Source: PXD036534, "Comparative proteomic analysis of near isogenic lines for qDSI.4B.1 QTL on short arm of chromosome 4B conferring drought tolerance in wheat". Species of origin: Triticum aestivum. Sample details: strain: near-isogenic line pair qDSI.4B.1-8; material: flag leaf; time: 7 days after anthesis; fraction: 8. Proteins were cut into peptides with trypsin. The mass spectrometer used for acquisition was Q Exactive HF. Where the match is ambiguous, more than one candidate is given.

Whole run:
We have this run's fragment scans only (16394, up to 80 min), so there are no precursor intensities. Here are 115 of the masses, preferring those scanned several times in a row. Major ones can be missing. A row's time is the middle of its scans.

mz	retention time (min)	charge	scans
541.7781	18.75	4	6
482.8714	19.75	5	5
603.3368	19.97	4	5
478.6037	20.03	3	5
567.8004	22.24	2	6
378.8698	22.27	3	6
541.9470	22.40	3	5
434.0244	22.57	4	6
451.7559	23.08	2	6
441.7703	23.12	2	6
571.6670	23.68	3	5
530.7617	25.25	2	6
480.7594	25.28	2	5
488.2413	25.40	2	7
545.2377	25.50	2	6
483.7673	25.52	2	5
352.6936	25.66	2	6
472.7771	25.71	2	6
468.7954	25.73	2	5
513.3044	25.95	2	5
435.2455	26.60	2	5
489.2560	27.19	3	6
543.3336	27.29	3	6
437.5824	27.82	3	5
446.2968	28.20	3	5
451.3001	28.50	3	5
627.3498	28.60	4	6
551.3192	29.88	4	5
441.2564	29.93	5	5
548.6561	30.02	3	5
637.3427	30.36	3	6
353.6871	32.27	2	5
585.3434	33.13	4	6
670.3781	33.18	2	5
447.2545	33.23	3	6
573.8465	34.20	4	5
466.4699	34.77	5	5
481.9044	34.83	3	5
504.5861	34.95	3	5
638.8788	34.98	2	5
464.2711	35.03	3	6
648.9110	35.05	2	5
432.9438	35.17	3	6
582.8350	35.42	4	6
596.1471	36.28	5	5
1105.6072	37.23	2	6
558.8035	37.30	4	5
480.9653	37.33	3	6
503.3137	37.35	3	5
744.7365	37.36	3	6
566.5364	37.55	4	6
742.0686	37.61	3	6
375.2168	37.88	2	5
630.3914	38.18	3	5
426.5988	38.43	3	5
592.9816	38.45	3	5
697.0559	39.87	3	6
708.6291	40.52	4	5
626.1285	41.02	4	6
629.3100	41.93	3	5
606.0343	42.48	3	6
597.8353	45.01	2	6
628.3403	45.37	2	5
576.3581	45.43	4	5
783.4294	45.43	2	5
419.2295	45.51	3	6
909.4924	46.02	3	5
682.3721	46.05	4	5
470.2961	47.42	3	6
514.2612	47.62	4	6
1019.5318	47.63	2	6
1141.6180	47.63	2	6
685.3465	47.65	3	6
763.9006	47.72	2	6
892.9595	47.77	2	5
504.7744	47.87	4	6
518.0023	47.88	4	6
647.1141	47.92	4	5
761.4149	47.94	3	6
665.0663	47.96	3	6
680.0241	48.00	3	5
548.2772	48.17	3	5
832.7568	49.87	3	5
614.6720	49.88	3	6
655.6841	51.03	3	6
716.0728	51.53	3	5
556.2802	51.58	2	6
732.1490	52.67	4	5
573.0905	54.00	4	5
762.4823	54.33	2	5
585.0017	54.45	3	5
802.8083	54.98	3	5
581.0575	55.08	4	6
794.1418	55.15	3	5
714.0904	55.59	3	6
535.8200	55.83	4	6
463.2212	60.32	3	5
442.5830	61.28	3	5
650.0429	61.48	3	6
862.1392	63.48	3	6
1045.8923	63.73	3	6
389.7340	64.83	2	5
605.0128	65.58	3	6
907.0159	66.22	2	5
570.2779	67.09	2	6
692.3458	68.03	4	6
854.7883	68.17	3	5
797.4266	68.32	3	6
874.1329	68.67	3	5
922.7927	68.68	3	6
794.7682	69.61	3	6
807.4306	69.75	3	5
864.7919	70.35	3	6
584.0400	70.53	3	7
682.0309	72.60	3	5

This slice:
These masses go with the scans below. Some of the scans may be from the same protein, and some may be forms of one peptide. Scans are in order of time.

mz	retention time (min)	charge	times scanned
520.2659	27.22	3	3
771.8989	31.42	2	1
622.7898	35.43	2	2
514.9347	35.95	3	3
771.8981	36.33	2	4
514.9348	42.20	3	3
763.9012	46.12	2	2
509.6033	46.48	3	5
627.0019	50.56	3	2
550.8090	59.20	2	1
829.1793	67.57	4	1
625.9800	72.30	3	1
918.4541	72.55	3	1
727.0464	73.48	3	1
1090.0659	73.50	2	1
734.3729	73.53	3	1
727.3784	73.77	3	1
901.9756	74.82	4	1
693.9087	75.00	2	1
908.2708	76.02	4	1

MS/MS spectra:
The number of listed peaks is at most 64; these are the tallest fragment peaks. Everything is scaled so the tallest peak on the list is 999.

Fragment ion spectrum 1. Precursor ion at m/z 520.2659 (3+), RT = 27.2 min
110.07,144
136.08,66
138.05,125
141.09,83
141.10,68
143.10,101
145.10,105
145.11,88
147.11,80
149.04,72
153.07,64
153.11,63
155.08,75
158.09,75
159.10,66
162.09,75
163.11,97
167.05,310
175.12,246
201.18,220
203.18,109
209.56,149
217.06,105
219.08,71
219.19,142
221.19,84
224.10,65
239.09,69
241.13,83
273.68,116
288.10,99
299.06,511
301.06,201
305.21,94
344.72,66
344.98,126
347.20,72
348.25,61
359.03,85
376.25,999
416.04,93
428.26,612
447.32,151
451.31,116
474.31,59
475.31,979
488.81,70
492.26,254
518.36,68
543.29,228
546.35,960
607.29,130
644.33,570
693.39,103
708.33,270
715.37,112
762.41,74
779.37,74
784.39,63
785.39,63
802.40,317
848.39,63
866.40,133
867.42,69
Fragment annotation:
* 376.25 = b1
* 475.31 = b2
* 546.35 = b3
* 428.26 = y4-CH4SO
* 644.33 = y6-CH4SO
* 802.40 = y8-CH4SO
* 708.33 = y6
* 492.26 = y4
* 175.12 = y1
* 543.29 = y5-CH4SO
* 447.32 = a2
* 866.40 = y8
* 607.29 = y5
* 715.37 = y7-CH4SO
* 693.39 = b4
* 305.21 = cleaved tag
* 158.09 = y1-NH3
* 762.41 = b5-H2O
* 779.37 = y7
* 219.08 = internal-AM[Oxidation]
* 518.36 = a3
* 153.07 = y2-NH3^2+
* 848.39 = y8-H2O
* 348.25 = a1
Peptide matches:
#1 [iTRAQ8plex]-AVAM[Oxidation]SATDGLM[Oxidation]R	almost certain
From: ATP synthase subunit beta, chloroplastic (atpB, P20858)

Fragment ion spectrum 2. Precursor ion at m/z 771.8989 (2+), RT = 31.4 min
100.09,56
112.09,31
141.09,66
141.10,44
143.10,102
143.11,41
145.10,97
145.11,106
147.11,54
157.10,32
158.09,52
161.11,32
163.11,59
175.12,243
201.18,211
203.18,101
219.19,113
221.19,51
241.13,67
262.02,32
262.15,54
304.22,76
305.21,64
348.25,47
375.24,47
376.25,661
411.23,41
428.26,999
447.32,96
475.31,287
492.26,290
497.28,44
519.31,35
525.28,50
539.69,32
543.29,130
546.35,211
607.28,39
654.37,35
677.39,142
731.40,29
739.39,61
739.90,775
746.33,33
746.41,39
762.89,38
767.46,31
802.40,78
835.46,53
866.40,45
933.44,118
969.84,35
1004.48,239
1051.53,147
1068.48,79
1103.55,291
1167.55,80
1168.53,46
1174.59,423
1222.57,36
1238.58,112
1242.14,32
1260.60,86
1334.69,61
Relative to scan 1, this peptide measures about 15.99 Da lighter. Recurring here: that scan's b1, b2, b3, y1, y4, y5 and y8. Shifted by that mass: that scan's b4 to 677.39.
Fragment annotation:
* 428.26 = y4-CH4SO
* 739.90 = p-CH4SO^2+
* 376.25 = b1
* 1103.55 = y11-CH4SO
* 492.26 = y4
* 475.31 = b2
* 175.12 = y1
* 1004.48 = y10-CH4SO
* 546.35 = b3
* 1051.53 = b8
* 677.39 = b4
* 543.29 = y5-CH4SO
* 933.44 = y9-CH4SO
* 447.32 = a2
* 1167.55 = y11
* 1068.48 = y10
* 802.40 = y8-CH4SO
* 305.21 = cleaved tag
* 835.46 = b6
* 158.09 = y1-NH3
* 348.25 = a1
* 866.40 = y8
* 607.28 = y5
* 746.41 = b5-H2O
* 762.89 = p-H2O^2+
* 112.09 = immonium R-NH3
Peptide matches:
#1 [iTRAQ8plex]-AVAMSATDGLM[Oxidation]R	almost certain
From: ATP synthase subunit beta, chloroplastic (atpB, P20858)

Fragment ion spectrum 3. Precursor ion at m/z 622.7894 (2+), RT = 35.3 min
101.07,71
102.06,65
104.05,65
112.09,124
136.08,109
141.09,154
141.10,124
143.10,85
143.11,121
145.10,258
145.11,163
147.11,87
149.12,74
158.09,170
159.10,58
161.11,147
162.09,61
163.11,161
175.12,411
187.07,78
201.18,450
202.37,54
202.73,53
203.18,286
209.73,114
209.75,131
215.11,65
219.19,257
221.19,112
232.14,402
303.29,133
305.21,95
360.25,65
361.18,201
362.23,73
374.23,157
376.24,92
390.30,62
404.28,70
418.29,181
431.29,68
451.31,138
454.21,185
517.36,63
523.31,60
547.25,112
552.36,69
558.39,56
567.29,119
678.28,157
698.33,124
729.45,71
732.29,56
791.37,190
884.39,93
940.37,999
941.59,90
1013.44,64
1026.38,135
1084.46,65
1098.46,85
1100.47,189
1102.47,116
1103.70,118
Fragment annotation:
* 175.12 = y1
* 232.14 = y2
* 361.18 = y3
* 791.37 = y7
* 454.21 = b1
* 158.09 = y1-NH3
* 678.28 = y6
* 112.09 = immonium R-NH3
* 698.33 = b3
* 567.29 = b2
* 547.25 = y5
* 884.39 = b5
* 104.05 = immonium M
* 215.11 = y2-NH3
* 102.06 = immonium E
* 1013.44 = b6
Peptide matches:
#1 [iTRAQ8plex]-C[Methylthio]LMGEEGR	almost certain
From: Glycosyltransferase (LOC123100818, A0A3B6U3U2)

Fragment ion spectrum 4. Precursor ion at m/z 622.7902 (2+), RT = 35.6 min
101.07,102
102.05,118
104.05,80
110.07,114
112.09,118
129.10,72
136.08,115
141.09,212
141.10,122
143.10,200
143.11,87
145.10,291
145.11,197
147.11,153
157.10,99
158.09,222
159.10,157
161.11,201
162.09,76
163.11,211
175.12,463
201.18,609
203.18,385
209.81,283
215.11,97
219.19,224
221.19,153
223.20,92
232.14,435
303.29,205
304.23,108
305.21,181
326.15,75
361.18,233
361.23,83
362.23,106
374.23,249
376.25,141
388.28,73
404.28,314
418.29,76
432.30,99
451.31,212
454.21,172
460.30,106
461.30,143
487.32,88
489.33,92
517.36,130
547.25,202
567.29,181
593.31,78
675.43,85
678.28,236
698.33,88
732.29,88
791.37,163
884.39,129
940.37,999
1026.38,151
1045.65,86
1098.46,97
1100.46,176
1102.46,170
Same precursor as scan 3 and at about the same time. Recurring here: that scan's b3, b5, y1, y2, y3, y5, y6 and y7.
Fragment annotation:
* 175.12 = y1
* 232.14 = y2
* 678.28 = y6
* 361.18 = y3
* 158.09 = y1-NH3
* 547.25 = y5
* 567.29 = b2
* 454.21 = b1
* 791.37 = y7
* 884.39 = b5
* 112.09 = immonium R-NH3
* 102.05 = immonium E
* 215.11 = y2-NH3
* 698.33 = b3
* 104.05 = immonium M
Peptide matches:
#1 [iTRAQ8plex]-C[Methylthio]LMGEEGR	almost certain
From: Glycosyltransferase (LOC123100818, A0A3B6U3U2)

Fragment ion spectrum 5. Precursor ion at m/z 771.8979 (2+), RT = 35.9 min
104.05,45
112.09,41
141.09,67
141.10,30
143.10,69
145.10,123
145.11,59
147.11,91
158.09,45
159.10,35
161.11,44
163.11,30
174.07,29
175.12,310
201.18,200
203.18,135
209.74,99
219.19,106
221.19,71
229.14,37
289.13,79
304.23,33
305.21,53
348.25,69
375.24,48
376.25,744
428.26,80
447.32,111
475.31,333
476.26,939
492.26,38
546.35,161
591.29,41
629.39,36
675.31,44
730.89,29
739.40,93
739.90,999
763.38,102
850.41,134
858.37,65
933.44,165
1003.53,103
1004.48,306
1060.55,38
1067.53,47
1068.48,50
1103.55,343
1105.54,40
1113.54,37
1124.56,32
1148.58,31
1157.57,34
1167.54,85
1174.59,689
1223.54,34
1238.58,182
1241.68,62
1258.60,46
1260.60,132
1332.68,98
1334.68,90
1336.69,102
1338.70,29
Same precursor as scan 2, but 5 min later. A modification may sit on another residue here, which would move the fragments between the two sites. The peaks in common include scan 2's b1, b2, b3, y1, y10 and y11.
Fragment annotation:
* 739.90 = p-CH4SO^2+
* 476.26 = y4
* 376.25 = b1
* 1103.55 = y11-CH4SO
* 475.31 = b2
* 175.12 = y1
* 1004.48 = y10-CH4SO
* 933.44 = y9-CH4SO
* 546.35 = b3
* 850.41 = y8
* 447.32 = a2
* 1003.53 = b8-CH4SO
* 763.38 = y7
* 1167.54 = y11
* 289.13 = y2-NH3
* 348.25 = a1
* 305.21 = cleaved tag
* 1068.48 = y10
* 1067.53 = b8
* 104.05 = immonium M
* 158.09 = y1-NH3
* 675.31 = y6-NH3
* 591.29 = y5
* 112.09 = immonium R-NH3
* 629.39 = b4-CH4SO
* 1124.56 = b9
Peptide matches:
#1 [iTRAQ8plex]-AVAM[Oxidation]SATDGLMR	almost certain
From: ATP synthase subunit beta, chloroplastic (atpB, P20858)

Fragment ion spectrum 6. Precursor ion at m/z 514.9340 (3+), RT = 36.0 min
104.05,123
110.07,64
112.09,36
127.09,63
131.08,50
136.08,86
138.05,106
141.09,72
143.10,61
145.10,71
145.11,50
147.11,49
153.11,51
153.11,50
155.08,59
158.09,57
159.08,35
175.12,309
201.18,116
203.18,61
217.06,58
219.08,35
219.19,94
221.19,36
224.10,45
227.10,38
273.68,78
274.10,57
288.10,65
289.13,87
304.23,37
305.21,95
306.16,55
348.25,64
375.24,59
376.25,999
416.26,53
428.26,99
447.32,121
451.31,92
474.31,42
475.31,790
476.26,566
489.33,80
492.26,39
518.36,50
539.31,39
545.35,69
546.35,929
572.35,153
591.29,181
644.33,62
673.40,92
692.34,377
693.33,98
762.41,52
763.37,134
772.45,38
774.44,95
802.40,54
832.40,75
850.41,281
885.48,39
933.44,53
The same neutral mass as scan 5, at another charge and at about the same time. Recurring here: scan 5's b1, b2, b3, y1, y4, y5, y7 and y8.
Fragment annotation:
* 376.25 = b1
* 546.35 = b3
* 475.31 = b2
* 476.26 = y4
* 692.34 = y6
* 175.12 = y1
* 850.41 = y8
* 591.29 = y5
* 763.37 = y7
* 104.05 = immonium M
* 447.32 = a2
* 305.21 = cleaved tag
* 289.13 = y2-NH3
* 832.40 = y8-H2O
* 348.25 = a1
* 274.10 = internal-TDG
* 158.09 = y1-NH3
* 306.16 = y2
* 933.44 = y9-CH4SO
* 762.41 = b5-H2O
* 131.08 = internal-SA-CO
* 518.36 = a3
* 112.09 = immonium R-NH3
* 159.08 = internal-SA
* 219.08 = internal-AM[Oxidation]
Peptide matches:
#1 [iTRAQ8plex]-AVAM[Oxidation]SATDGLMR	almost certain
From: ATP synthase subunit beta, chloroplastic (atpB, P20858)

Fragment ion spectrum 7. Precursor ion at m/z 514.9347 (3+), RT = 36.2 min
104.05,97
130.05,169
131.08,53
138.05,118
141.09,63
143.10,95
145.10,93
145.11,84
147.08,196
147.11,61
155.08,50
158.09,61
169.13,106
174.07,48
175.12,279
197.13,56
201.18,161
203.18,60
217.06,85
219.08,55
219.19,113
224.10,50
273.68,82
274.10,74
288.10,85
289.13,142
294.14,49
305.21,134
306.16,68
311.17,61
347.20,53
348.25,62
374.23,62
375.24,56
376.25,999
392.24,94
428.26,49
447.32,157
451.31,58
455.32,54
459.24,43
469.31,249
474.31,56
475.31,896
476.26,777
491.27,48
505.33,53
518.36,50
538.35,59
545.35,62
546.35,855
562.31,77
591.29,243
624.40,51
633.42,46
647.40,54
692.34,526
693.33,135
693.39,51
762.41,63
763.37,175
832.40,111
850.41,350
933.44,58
The same neutral mass as scan 2, at another charge, but 5 min later. A modification may sit on another residue here, which would move the fragments between the two sites. Shared peaks include that scan's b1, b2, b3 and y1.
Fragment annotation:
* 376.25 = b1
* 475.31 = b2
* 546.35 = b3
* 476.26 = y4
* 692.34 = y6
* 850.41 = y8
* 175.12 = y1
* 591.29 = y5
* 763.37 = y7
* 447.32 = a2
* 289.13 = y2-NH3
* 305.21 = cleaved tag
* 832.40 = y8-H2O
* 104.05 = immonium M
* 274.10 = internal-TDG
* 306.16 = y2
* 762.41 = b5-H2O
* 348.25 = a1
* 158.09 = y1-NH3
* 933.44 = y9-CH4SO
* 219.08 = internal-AM[Oxidation]
* 693.39 = b4
* 518.36 = a3
* 459.24 = y4-NH3
Peptide matches:
#1 [iTRAQ8plex]-AVAM[Oxidation]SATDGLMR	almost certain
From: ATP synthase subunit beta, chloroplastic (atpB, P20858)

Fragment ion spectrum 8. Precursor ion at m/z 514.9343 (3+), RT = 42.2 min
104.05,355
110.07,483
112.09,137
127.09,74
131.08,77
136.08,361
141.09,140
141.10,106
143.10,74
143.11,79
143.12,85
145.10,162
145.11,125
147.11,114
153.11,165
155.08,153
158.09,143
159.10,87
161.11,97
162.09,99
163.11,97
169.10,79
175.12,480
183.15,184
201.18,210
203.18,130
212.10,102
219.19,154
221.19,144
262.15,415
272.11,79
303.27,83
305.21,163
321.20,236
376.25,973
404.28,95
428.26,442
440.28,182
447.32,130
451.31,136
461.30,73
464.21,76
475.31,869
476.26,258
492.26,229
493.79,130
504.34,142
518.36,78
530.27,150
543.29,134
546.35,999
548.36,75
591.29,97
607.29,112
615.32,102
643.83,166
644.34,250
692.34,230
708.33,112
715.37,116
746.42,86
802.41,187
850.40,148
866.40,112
Same neutral mass as scan 5, at another charge, but 6 min later. A modification may sit on another residue here, which would move the fragments between the two sites. Recurring here: scan 5's b1, b2, b3 and y1.
Fragment annotation:
* 546.35 = b3
* 376.25 = b1
* 475.31 = b2
* 175.12 = y1
* 428.26 = y4-CH4SO
* 104.05 = immonium M
* 644.34 = y6-CH4SO
* 492.26 = y4
* 802.41 = y8-CH4SO
* 158.09 = y1-NH3
* 112.09 = immonium R-NH3
* 543.29 = y5-CH4SO
* 447.32 = a2
* 715.37 = y7-CH4SO
* 866.40 = y8
* 708.33 = y6
* 607.29 = y5
* 746.42 = b5-H2O
* 518.36 = a3
Peptide matches:
#1 [iTRAQ8plex]-AVAMSATDGLM[Oxidation]R	about even
#2 [iTRAQ8plex]-AVAM[Oxidation]SATDGLMR	about even
These differ only in where the modification sits.
From: ATP synthase subunit beta, chloroplastic (atpB, P20858)

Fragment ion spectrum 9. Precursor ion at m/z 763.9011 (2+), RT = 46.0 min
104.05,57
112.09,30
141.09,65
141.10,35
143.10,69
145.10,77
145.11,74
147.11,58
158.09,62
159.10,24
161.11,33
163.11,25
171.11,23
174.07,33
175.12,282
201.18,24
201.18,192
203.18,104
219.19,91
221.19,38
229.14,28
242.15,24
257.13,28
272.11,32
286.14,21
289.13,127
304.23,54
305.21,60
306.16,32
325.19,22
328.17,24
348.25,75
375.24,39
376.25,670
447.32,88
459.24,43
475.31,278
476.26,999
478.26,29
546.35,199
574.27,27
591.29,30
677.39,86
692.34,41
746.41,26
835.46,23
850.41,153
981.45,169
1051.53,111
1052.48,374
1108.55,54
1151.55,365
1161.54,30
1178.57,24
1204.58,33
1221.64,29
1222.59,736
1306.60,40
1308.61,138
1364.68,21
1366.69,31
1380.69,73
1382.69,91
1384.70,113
Relative to scan 6, this peptide measures about 15.99 Da lighter. The peaks in common include scan 6's b2, b3, y1, y2, y4, y5, y6 and y8.
Fragment annotation:
* 476.26 = y4
* 376.25 = b1
* 1052.48 = y10
* 1151.55 = y11
* 175.12 = y1
* 475.31 = b2
* 546.35 = b3
* 981.45 = y9
* 850.41 = y8
* 289.13 = y2-NH3
* 1051.53 = b8
* 447.32 = a2
* 677.39 = b4
* 348.25 = a1
* 158.09 = y1-NH3
* 305.21 = cleaved tag
* 104.05 = immonium M
* 1108.55 = b9
* 459.24 = y4-NH3
* 692.34 = y6
* 306.16 = y2
* 112.09 = immonium R-NH3
* 591.29 = y5
* 1221.64 = b10
* 574.27 = y5-NH3
* 746.41 = b5-H2O
* 835.46 = b6
* 171.11 = internal-VA
* 286.14 = internal-DGL
Peptide matches:
#1 [iTRAQ8plex]-AVAMSATDGLMR	almost certain
From: ATP synthase subunit beta, chloroplastic (atpB, P20858)

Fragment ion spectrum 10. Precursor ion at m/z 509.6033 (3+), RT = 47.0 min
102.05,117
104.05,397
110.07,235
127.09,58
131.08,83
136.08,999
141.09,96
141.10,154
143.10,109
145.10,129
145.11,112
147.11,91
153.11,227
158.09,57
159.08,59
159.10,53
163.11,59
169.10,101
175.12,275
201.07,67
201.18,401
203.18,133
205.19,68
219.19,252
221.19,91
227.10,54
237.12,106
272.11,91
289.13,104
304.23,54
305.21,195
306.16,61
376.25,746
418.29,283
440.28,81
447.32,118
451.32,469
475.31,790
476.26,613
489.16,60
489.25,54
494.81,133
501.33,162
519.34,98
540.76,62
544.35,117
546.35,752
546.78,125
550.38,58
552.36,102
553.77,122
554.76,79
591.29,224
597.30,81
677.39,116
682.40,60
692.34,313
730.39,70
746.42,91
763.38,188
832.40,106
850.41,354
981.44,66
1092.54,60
Same neutral mass as scan 9, at another charge. The peaks in common include scan 9's b4, y1, y2, y4, y5, y6, y8 and y9.
Fragment annotation:
* 475.31 = b2
* 546.35 = b3
* 376.25 = b1
* 476.26 = y4
* 104.05 = immonium M
* 850.41 = y8
* 692.34 = y6
* 175.12 = y1
* 591.29 = y5
* 305.21 = cleaved tag
* 763.38 = y7
* 447.32 = a2
* 677.39 = b4
* 832.40 = y8-H2O
* 289.13 = y2-NH3
* 746.42 = b5-H2O
* 131.08 = internal-SA-CO
* 981.44 = y9
* 306.16 = y2
* 159.08 = internal-SA
* 158.09 = y1-NH3
Peptide matches:
#1 [iTRAQ8plex]-AVAMSATDGLMR	almost certain
From: ATP synthase subunit beta, chloroplastic (atpB, P20858)

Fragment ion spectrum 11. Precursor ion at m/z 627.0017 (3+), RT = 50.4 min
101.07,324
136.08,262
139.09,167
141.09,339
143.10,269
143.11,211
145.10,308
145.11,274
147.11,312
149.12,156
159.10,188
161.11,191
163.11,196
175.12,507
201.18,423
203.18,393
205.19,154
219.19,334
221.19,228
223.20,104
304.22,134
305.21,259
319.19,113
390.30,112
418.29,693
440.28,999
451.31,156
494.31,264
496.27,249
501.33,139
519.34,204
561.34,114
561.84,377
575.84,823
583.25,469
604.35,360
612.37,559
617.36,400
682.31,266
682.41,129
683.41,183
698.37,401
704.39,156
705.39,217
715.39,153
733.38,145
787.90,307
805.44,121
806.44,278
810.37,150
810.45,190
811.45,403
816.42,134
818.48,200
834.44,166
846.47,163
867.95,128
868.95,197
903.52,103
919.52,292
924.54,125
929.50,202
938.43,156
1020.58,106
Fragment annotation:
* 175.12 = y1
* 583.25 = b2
* 811.45 = y7-NH3
* 698.37 = y6-NH3
* 101.07 = immonium Q
* 682.31 = b3
* 305.21 = cleaved tag
* 938.43 = b5
* 704.39 = y12-H2O^2+
* 715.39 = y6
* 810.37 = b4
* 924.54 = y8-NH3
Peptide matches:
#1 [iTRAQ8plex]-C[Methylthio]EVQQLLGNNRVR	almost certain
From: ATP synthase subunit beta, chloroplastic (atpB, P20858)

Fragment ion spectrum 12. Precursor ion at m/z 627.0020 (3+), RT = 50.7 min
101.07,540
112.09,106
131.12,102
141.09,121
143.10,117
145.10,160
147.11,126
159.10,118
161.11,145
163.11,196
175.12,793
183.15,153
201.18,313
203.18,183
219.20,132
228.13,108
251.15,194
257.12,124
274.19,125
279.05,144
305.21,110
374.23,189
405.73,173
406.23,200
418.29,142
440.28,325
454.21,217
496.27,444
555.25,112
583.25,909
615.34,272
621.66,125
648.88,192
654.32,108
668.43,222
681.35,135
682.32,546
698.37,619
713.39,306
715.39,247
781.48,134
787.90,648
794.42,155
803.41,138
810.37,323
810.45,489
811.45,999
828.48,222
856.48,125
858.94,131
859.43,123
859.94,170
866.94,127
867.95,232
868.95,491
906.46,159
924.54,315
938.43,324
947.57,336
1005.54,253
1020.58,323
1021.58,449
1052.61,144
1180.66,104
The same precursor as scan 11 and at about the same time. Shared peaks include that scan's b2, b3, b4, b5, y1 and y6.
Fragment annotation:
* 811.45 = y7-NH3
* 583.25 = b2
* 175.12 = y1
* 698.37 = y6-NH3
* 682.32 = b3
* 101.07 = immonium Q
* 938.43 = b5
* 810.37 = b4
* 924.54 = y8-NH3
* 713.39 = y12^2+
* 715.39 = y6
* 828.48 = y7
* 454.21 = b1
* 406.23 = y7-NH3^2+
* 648.88 = y11^2+
* 803.41 = b11^2+
* 274.19 = y2
* 257.12 = internal-QQ
* 555.25 = a2
* 654.32 = a3
* 228.13 = internal-VQ
* 112.09 = immonium R-NH3
* 1180.66 = y10-NH3
Peptide matches:
#1 [iTRAQ8plex]-C[Methylthio]EVQQLLGNNRVR	almost certain
From: ATP synthase subunit beta, chloroplastic (atpB, P20858)

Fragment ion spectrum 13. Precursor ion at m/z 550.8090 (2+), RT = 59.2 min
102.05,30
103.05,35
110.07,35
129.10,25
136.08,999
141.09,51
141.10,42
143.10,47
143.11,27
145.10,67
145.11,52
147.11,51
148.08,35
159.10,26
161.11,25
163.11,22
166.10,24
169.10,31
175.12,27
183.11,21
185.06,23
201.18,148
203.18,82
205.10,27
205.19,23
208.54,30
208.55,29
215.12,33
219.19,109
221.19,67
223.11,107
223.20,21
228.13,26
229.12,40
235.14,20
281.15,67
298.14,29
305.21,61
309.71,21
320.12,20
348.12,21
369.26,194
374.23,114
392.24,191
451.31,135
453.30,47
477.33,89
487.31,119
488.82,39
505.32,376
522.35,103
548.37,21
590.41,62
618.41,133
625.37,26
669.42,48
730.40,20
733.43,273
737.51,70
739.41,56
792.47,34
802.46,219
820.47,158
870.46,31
Fragment annotation:
* 136.08 = immonium Y
* 505.32 = b2
* 733.43 = b4
* 802.46 = b5-H2O
* 392.24 = b1
* 820.47 = b5
* 618.41 = b3
* 487.31 = b2-H2O
* 477.33 = a2
* 281.15 = y2
* 590.41 = a3
* 305.21 = cleaved tag
* 229.12 = internal-ID
* 792.47 = a5
Peptide matches:
#1 [iTRAQ8plex]-SLIDSYV	highly likely
From: Eukaryotic translation initiation factor 6 (LOC123187796, W5C7G6)

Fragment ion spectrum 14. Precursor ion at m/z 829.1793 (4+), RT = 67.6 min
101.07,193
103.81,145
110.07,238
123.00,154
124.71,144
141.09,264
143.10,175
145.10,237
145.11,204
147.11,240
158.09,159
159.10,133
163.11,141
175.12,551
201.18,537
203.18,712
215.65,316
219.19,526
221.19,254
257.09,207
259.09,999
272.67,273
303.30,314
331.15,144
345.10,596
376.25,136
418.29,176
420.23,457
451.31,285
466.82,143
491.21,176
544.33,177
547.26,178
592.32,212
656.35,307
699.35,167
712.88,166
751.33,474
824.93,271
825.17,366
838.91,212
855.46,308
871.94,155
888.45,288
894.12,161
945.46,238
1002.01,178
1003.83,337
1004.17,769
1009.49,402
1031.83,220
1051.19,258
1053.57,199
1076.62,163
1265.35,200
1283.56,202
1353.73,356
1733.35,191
Fragment annotation:
* 175.12 = y1
* 751.33 = b4
* 420.23 = b1
* 825.17 = p-NH3^4+ 13C
* 215.65 = y3^2+
* 656.35 = b6^2+
* 888.45 = y15^2+
* 272.67 = y4^2+
* 824.93 = p-NH3^4+
* 945.46 = y16^2+
* 838.91 = y14^2+
* 592.32 = b5^2+
* 1053.57 = y9-NH3
* 101.07 = immonium Q
* 1002.01 = y17^2+
* 544.33 = y4
* 699.35 = y6-NH3
* 712.88 = b7^2+
* 158.09 = y1-NH3
Peptide matches:
#1 [iTRAQ8plex]-DTDDK[iTRAQ8plex]QINVTC[Methylthio]EVQQLLGN[Deamidated]NRVR	more likely than not
#2 [iTRAQ8plex]-DTDDK[iTRAQ8plex]QINVTC[Methylthio]EVQQLLGNN[Deamidated]RVR	less likely
These differ only in where the modification sits.
From: ATP synthase subunit beta, chloroplastic (atpB, P20858)

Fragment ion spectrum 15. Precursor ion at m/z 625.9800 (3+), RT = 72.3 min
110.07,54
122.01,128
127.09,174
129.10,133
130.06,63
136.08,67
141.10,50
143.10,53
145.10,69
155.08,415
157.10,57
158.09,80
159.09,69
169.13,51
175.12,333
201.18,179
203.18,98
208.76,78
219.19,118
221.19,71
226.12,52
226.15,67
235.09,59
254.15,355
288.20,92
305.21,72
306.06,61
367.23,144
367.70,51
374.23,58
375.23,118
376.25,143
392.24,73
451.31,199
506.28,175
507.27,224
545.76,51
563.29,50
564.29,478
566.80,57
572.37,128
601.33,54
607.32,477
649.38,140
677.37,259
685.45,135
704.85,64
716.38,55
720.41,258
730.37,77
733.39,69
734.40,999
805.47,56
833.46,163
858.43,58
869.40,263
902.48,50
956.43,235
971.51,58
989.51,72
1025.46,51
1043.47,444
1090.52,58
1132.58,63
Fragment annotation:
* 734.40 = b5
* 564.29 = b3
* 607.32 = y5
* 1043.47 = y9
* 175.12 = y1
* 869.40 = y7
* 677.37 = b4
* 720.41 = y6
* 956.43 = y8
* 507.27 = b2
* 506.28 = y4
* 833.46 = b6
* 649.38 = a4
* 129.10 = internal-GV-CO
* 375.23 = y3
* 288.20 = y2
* 158.09 = y1-NH3
* 392.24 = b1
* 989.51 = b8-H2O
* 305.21 = cleaved tag
* 157.10 = internal-GV
* 805.47 = a6
* 716.38 = b5-H2O
* 1025.46 = y9-H2O
* 902.48 = b7-H2O
Peptide matches:
#1 [iTRAQ8plex]-SDGLGVSSC[Methylthio]ITMSLR	almost certain
From: 3-oxoacyl-[acyl-carrier-protein] synthase (CFC21_017505, A0A9R1E183)

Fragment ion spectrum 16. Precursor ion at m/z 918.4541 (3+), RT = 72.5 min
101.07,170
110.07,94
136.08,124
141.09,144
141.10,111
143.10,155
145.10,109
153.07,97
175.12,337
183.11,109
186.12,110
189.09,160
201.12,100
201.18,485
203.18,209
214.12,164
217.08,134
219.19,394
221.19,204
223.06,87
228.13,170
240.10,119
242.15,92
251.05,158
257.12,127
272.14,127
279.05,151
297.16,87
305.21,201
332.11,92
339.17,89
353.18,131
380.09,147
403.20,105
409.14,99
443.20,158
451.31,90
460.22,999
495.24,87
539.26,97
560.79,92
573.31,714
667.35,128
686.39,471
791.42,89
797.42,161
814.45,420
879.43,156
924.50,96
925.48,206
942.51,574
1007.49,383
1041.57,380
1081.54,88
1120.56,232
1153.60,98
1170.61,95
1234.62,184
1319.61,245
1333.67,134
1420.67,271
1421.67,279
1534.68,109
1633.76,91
Fragment annotation:
* 460.22 = y4
* 573.31 = y5
* 942.51 = y8
* 686.39 = y6
* 814.45 = y7
* 1007.49 = b6
* 1041.57 = y9
* 175.12 = y1
* 1421.67 = y12 13C
* 1420.67 = y12
* 1319.61 = y11
* 1120.56 = b7
* 925.48 = y8-NH3
* 1234.62 = b8
* 101.07 = immonium Q
* 228.13 = internal-IN
* 214.12 = internal-NV
* 797.42 = y7-NH3
* 189.09 = a2
* 251.05 = internal-TC[Methylthio]
* 443.20 = y4-NH3
* 879.43 = b5
* 279.05 = internal-C[Methylthio]E
* 380.09 = internal-TC[Methylthio]E
* 217.08 = b2
* 1333.67 = b9
* 667.35 = b9^2+
* 272.14 = y2-NH3
* 257.12 = internal-QQ
* 186.12 = internal-NV-CO
* 183.11 = internal-VT-H2O
* 403.20 = y3
* 201.12 = internal-VT
* 1153.60 = y10-NH3
* 1170.61 = y10
* 560.79 = b7^2+
* 242.15 = internal-QI
* 332.11 = b3
* 1633.76 = y14
* 791.42 = internal-DDK[iTRAQ8plex]Q
* 495.24 = b6-H2O^2+
* 223.06 = internal-TC[Methylthio]-CO
Peptide matches:
#1 DTDDK[iTRAQ8plex]QINVTC[Methylthio]EVQQLLGNNR	almost certain
From: ATP synthase subunit beta, chloroplastic (atpB, P20858)

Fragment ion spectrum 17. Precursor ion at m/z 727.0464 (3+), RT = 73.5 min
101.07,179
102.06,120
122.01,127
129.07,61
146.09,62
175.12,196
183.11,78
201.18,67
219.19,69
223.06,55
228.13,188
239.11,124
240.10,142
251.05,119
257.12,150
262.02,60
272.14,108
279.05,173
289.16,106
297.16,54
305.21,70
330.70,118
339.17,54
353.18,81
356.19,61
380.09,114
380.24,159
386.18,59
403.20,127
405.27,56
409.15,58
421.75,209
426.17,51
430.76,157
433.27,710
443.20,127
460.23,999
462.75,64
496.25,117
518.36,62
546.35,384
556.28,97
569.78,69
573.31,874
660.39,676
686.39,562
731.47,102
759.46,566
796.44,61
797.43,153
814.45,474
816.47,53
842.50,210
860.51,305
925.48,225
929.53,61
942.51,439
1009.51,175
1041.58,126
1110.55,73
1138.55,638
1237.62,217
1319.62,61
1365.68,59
Relative to scan 16, the neutral mass is about 574.22 Da lighter. Recurring here: scan 16's y3, y4, y5, y6, y7, y8, y9 and y11. Moved by the same mass: scan 16's b6 to 433.27 (b1 here), b7 to 546.35 (b2 here), b8 to 660.39 (b3 here), b9 to 759.46 (b4 here).
Fragment annotation:
* 460.23 = y4
* 573.31 = y5
* 433.27 = b1
* 660.39 = b3
* 1138.55 = b7
* 759.46 = b4
* 686.39 = y6
* 814.45 = y7
* 942.51 = y8
* 546.35 = b2
* 860.51 = b5
* 925.48 = y8-NH3
* 1237.62 = b8
* 842.50 = b5-H2O
* 175.12 = y1
* 228.13 = internal-IN
* 101.07 = immonium Q
* 1009.51 = b6
* 279.05 = internal-C[Methylthio]E
* 797.43 = y7-NH3
* 257.12 = internal-QQ
* 403.20 = y3
* 443.20 = y4-NH3
* 1041.58 = y9
* 102.06 = immonium E
* 251.05 = internal-TC[Methylthio]
* 380.09 = internal-TC[Methylthio]E
* 272.14 = y2-NH3
* 289.16 = y2
* 731.47 = a4
* 556.28 = y5-NH3
* 1110.55 = a7
* 305.21 = cleaved tag
* 518.36 = a2
* 1319.62 = y11
* 356.19 = internal-VQQ
* 1365.68 = b9
* 386.18 = y3-NH3
* 405.27 = a1
* 223.06 = internal-TC[Methylthio]-CO
Peptide matches:
#1 [iTRAQ8plex]-QINVTC[Methylthio]EVQQLLGNNR	almost certain
From: ATP synthase subunit beta, chloroplastic (atpB, P20858)

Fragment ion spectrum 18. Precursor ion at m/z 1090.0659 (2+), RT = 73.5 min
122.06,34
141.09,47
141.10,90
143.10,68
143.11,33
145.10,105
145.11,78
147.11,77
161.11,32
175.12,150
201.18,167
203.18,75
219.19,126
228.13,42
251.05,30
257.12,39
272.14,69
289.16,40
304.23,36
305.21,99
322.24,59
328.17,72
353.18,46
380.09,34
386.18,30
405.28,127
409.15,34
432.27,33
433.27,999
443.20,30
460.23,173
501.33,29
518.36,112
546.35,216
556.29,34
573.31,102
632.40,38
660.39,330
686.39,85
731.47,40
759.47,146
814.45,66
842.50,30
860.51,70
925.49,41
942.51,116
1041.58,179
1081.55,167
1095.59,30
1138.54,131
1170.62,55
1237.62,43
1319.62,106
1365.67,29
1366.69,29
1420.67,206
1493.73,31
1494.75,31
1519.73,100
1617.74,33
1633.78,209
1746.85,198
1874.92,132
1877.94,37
Same neutral mass as scan 17, in a different charge state and at about the same time. Recurring here: scan 17's y2, y4, y5, y6, y7, y8, y9 and y11.
Fragment annotation:
* 433.27 = b1
* 660.39 = b3
* 546.35 = b2
* 1633.78 = y14
* 1420.67 = y12
* 1746.85 = y15
* 1041.58 = y9
* 460.23 = y4
* 1081.55 = p-NH3^2+
* 175.12 = y1
* 759.47 = b4
* 1138.54 = b7
* 405.28 = a1
* 942.51 = y8
* 518.36 = a2
* 1319.62 = y11
* 573.31 = y5
* 1519.73 = y13
* 305.21 = cleaved tag
* 686.39 = y6
* 860.51 = b5
* 272.14 = y2-NH3
* 814.45 = y7
* 1170.62 = y10
* 1237.62 = b8
* 228.13 = internal-IN
* 925.49 = y8-NH3
* 731.47 = a4
* 289.16 = y2
* 257.12 = internal-QQ
* 632.40 = a3
* 380.09 = internal-TC[Methylthio]E
* 556.29 = y5-NH3
* 1494.75 = b10 13C
* 1493.73 = b10
* 443.20 = y4-NH3
* 842.50 = b5-H2O
* 386.18 = y3-NH3
* 251.05 = internal-TC[Methylthio]
* 1365.67 = b9
Peptide matches:
#1 [iTRAQ8plex]-QINVTC[Methylthio]EVQQLLGNNR	almost certain
From: ATP synthase subunit beta, chloroplastic (atpB, P20858)

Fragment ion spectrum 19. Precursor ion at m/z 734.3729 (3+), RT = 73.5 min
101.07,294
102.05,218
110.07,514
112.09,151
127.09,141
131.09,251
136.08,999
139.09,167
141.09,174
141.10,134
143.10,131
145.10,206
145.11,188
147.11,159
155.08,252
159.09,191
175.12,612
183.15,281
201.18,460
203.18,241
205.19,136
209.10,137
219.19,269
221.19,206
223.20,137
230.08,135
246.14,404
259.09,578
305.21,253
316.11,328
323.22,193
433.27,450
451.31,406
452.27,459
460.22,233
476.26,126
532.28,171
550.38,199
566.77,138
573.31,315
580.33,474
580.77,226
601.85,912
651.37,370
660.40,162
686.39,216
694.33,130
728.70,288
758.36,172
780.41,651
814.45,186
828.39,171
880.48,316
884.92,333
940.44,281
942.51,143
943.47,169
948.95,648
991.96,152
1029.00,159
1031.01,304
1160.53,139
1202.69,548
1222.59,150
Relative to scan 17, this peptide measures about 21.98 Da heavier. Shared peaks include that scan's b1, b3, y1, y4, y5, y6, y7 and y8. Moved by the same mass: that scan's b7 to 1160.53.
Fragment annotation:
* 175.12 = y1
* 433.27 = b1
* 884.92 = y15^2+
* 573.31 = y5
* 101.07 = immonium Q
* 728.70 = p-NH3^3+
* 460.22 = y4
* 686.39 = y6
* 814.45 = y7
* 828.39 = y14^2+
* 660.40 = b3
* 112.09 = immonium R-NH3
* 942.51 = y8
* 1160.53 = b7
Peptide matches:
#1 [iTRAQ8plex]-QINVTC[Methylthio]EVQQLLGNNR, carrying a sodium ion in place of a proton (+21.982 Da) at an undetermined site	highly likely
From: ATP synthase subunit beta, chloroplastic (atpB, P20858)

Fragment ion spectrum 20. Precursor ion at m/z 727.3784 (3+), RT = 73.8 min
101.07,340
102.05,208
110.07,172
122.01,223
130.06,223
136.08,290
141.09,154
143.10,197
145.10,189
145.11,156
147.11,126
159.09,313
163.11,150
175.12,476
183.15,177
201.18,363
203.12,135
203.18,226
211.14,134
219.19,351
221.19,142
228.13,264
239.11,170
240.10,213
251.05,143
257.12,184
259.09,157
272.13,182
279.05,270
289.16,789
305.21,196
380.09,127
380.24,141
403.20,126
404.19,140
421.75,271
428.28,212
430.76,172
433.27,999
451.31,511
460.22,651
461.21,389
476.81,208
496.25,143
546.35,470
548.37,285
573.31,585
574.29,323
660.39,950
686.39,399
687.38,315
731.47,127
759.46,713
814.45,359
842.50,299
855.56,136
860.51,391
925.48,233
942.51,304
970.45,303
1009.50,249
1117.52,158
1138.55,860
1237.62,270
Fragment annotation:
* 433.27 = b1
* 660.39 = b3
* 1138.55 = b7
* 289.16 = y2
* 759.46 = b4
* 460.22 = y4
* 573.31 = y5
* 175.12 = y1
* 546.35 = b2
* 686.39 = y6
* 860.51 = b5
* 814.45 = y7
* 101.07 = immonium Q
* 942.51 = y8
* 842.50 = b5-H2O
* 279.05 = internal-C[Methylthio]E
* 1237.62 = b8
* 228.13 = internal-IN
* 1009.50 = b6
* 925.48 = y8-NH3
* 102.05 = immonium E
* 305.21 = cleaved tag
* 257.12 = internal-QQ
* 272.13 = y2-NH3
* 251.05 = internal-TC[Methylthio]
* 380.09 = internal-TC[Methylthio]E
* 731.47 = a4
* 403.20 = y3
Peptide matches:
#1 [iTRAQ8plex]-QINVTC[Methylthio]EVQQLLGNNR selected as M+1	almost certain
From: ATP synthase subunit beta, chloroplastic (atpB, P20858)

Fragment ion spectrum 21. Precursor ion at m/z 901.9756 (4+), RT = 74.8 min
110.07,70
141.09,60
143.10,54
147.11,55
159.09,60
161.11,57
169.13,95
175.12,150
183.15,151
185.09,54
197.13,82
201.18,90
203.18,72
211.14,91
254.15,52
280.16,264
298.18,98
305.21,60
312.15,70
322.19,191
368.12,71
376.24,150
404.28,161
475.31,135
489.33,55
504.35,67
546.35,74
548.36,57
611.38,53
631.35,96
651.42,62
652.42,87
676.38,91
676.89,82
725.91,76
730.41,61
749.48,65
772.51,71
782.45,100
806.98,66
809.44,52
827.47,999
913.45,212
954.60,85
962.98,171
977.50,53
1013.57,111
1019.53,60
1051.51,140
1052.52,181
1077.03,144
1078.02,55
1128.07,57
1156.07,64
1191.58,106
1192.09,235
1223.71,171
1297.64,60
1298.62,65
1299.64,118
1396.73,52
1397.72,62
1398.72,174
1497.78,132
Relative to scan 10, this peptide measures about 2078.09 Da heavier. The peaks in common include scan 10's b1, b2, b3 and y1.
Fragment annotation:
* 827.47 = y9
* 280.16 = internal-PLS-H2O
* 1192.09 = b21^2+ 13C
* 913.45 = b15^2+
* 1223.71 = y13
* 962.98 = b16^2+
* 175.12 = y1
* 376.24 = b1
* 1077.03 = b18^2+
* 475.31 = b2
* 1013.57 = y11
* 1191.58 = b21^2+
* 298.18 = internal-PLS
* 631.35 = y7
* 676.38 = y15^2+
* 546.35 = b3
* 1156.07 = b20^2+
* 730.41 = y8
* 305.21 = cleaved tag
* 1019.53 = b17^2+
* 254.15 = internal-PVG
Peptide matches:
#1 [iTRAQ8plex]-AVAMSATDGLMRGMEVIDTGAPLSVPVGGATLGR	highly likely
From: ATP synthase subunit beta, chloroplastic (atpB, P20858)

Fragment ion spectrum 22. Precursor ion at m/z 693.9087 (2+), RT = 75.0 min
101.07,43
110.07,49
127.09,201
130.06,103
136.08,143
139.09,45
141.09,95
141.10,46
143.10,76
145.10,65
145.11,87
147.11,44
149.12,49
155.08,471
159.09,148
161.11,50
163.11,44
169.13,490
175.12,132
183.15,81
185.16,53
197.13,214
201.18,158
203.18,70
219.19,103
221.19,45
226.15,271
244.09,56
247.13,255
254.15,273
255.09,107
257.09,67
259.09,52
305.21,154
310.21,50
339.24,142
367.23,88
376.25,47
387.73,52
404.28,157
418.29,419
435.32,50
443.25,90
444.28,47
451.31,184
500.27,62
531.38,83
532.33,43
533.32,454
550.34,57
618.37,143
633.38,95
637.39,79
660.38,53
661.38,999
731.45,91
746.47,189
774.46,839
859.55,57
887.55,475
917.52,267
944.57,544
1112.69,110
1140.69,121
Fragment annotation:
* 661.38 = b3
* 774.46 = b4
* 944.57 = b6
* 169.13 = internal-PV-CO
* 887.55 = b5
* 155.08 = internal-GP
* 533.32 = b2
* 418.29 = b1
* 254.15 = internal-GPV
* 247.13 = y2
* 197.13 = internal-PV
* 127.09 = internal-GP-CO
* 746.47 = a4
* 305.21 = cleaved tag
* 1140.69 = b8
* 1112.69 = a8
* 633.38 = a3
* 443.25 = y4
* 367.23 = internal-IGPV
* 500.27 = y5
* 859.55 = a5
* 244.09 = internal-DQ
* 310.21 = internal-PVL
* 101.07 = immonium Q
Peptide matches:
#1 [iTRAQ8plex]-IDQIIGPVLD	almost certain
From: ATP synthase subunit beta, chloroplastic (atpB, P20858)

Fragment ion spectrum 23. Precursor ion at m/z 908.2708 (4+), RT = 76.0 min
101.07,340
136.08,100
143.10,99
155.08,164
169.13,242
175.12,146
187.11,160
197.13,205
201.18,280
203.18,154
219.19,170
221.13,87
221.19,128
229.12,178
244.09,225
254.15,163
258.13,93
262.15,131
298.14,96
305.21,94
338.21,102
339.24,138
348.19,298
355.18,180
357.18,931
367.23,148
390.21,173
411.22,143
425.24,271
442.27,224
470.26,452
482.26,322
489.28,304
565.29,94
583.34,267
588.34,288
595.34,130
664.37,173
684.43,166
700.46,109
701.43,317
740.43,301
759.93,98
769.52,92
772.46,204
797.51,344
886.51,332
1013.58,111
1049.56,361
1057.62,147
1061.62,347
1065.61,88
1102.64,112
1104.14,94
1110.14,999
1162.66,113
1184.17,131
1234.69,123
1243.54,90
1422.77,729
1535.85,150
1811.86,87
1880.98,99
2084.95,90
Fragment annotation:
* 1110.14 = y17^2+
* 357.18 = b3
* 1422.77 = y12
* 470.26 = b4
* 1049.56 = y9
* 1061.62 = y16^2+
* 797.51 = internal-PPGK[iTRAQ8plex]L
* 101.07 = immonium Q
* 886.51 = y8
* 701.43 = y6
* 489.28 = y4
* 740.43 = y17^3+
* 588.34 = y5
* 425.24 = internal-PVLD
* 583.34 = b5
* 169.13 = internal-PV-CO
* 244.09 = internal-DQ
* 442.27 = a4
* 197.13 = internal-PV
* 772.46 = y7
* 229.12 = b2
* 390.21 = y3
* 684.43 = internal-PPGK[iTRAQ8plex]
* 155.08 = internal-GP
* 254.15 = internal-GPV
* 1535.85 = y13
* 367.23 = internal-IGPV
* 175.12 = y1
* 262.15 = y2
* 1234.69 = b20^2+
* 1162.66 = y10
* 136.08 = immonium Y
Peptide matches:
#1 IDQIIGPVLDVTFPPGK[iTRAQ8plex]LPYIYNALVVQSR	almost certain
From: ATP synthase subunit beta, chloroplastic (atpB, P20858)

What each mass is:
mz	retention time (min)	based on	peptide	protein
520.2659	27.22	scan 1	[iTRAQ8plex]-AVAM[Oxidation]SATDGLM[Oxidation]R	atpB
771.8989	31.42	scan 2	[iTRAQ8plex]-AVAMSATDGLM[Oxidation]R	atpB
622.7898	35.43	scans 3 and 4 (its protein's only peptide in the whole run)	[iTRAQ8plex]-C[Methylthio]LMGEEGR	Glycosyltransferase (A0A3B6U3U2) (rests on one peptide)
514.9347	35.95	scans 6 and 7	[iTRAQ8plex]-AVAM[Oxidation]SATDGLMR	atpB
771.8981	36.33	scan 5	[iTRAQ8plex]-AVAM[Oxidation]SATDGLMR	atpB
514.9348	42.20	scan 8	[iTRAQ8plex]-AVAMSATDGLM[Oxidation]R (site uncertain)	atpB
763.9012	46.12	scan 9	[iTRAQ8plex]-AVAMSATDGLMR	atpB
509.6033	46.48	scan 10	[iTRAQ8plex]-AVAMSATDGLMR	atpB
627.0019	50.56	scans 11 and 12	[iTRAQ8plex]-C[Methylthio]EVQQLLGNNRVR	atpB
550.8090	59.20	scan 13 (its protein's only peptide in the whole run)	[iTRAQ8plex]-SLIDSYV	Eukaryotic translation initiation factor 6 (W5C7G6) (rests on one peptide)
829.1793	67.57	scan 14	[iTRAQ8plex]-DTDDK[iTRAQ8plex]QINVTC[Methylthio]EVQQLLGN[Deamidated]NRVR (site uncertain)	atpB
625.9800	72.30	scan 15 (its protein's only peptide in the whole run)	[iTRAQ8plex]-SDGLGVSSC[Methylthio]ITMSLR	3-oxoacyl-[acyl-carrier-protein] synthase (A0A9R1E183) (rests on one peptide)
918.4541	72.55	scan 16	DTDDK[iTRAQ8plex]QINVTC[Methylthio]EVQQLLGNNR	atpB
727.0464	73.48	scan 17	[iTRAQ8plex]-QINVTC[Methylthio]EVQQLLGNNR	atpB
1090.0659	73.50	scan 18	[iTRAQ8plex]-QINVTC[Methylthio]EVQQLLGNNR	atpB
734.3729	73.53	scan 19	[iTRAQ8plex]-QINVTC[Methylthio]EVQQLLGNNR, carrying a sodium ion in place of a proton (+21.982 Da) at an undetermined site	atpB
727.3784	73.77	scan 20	[iTRAQ8plex]-QINVTC[Methylthio]EVQQLLGNNR selected as M+1	atpB
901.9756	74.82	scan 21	[iTRAQ8plex]-AVAMSATDGLMRGMEVIDTGAPLSVPVGGATLGR	atpB
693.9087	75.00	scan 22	[iTRAQ8plex]-IDQIIGPVLD	atpB
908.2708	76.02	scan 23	IDQIIGPVLDVTFPPGK[iTRAQ8plex]LPYIYNALVVQSR	atpB

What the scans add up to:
- Scans 1, 2, 5, 6, 7, 8, 9, 10, 11, 12, 14, 16, 17, 18, 19, 20, 21, 22 and 23: 8 peptides of ATP synthase subunit beta, chloroplastic (atpB, P20858). These scans cover residues 23-109 of its 498 residues.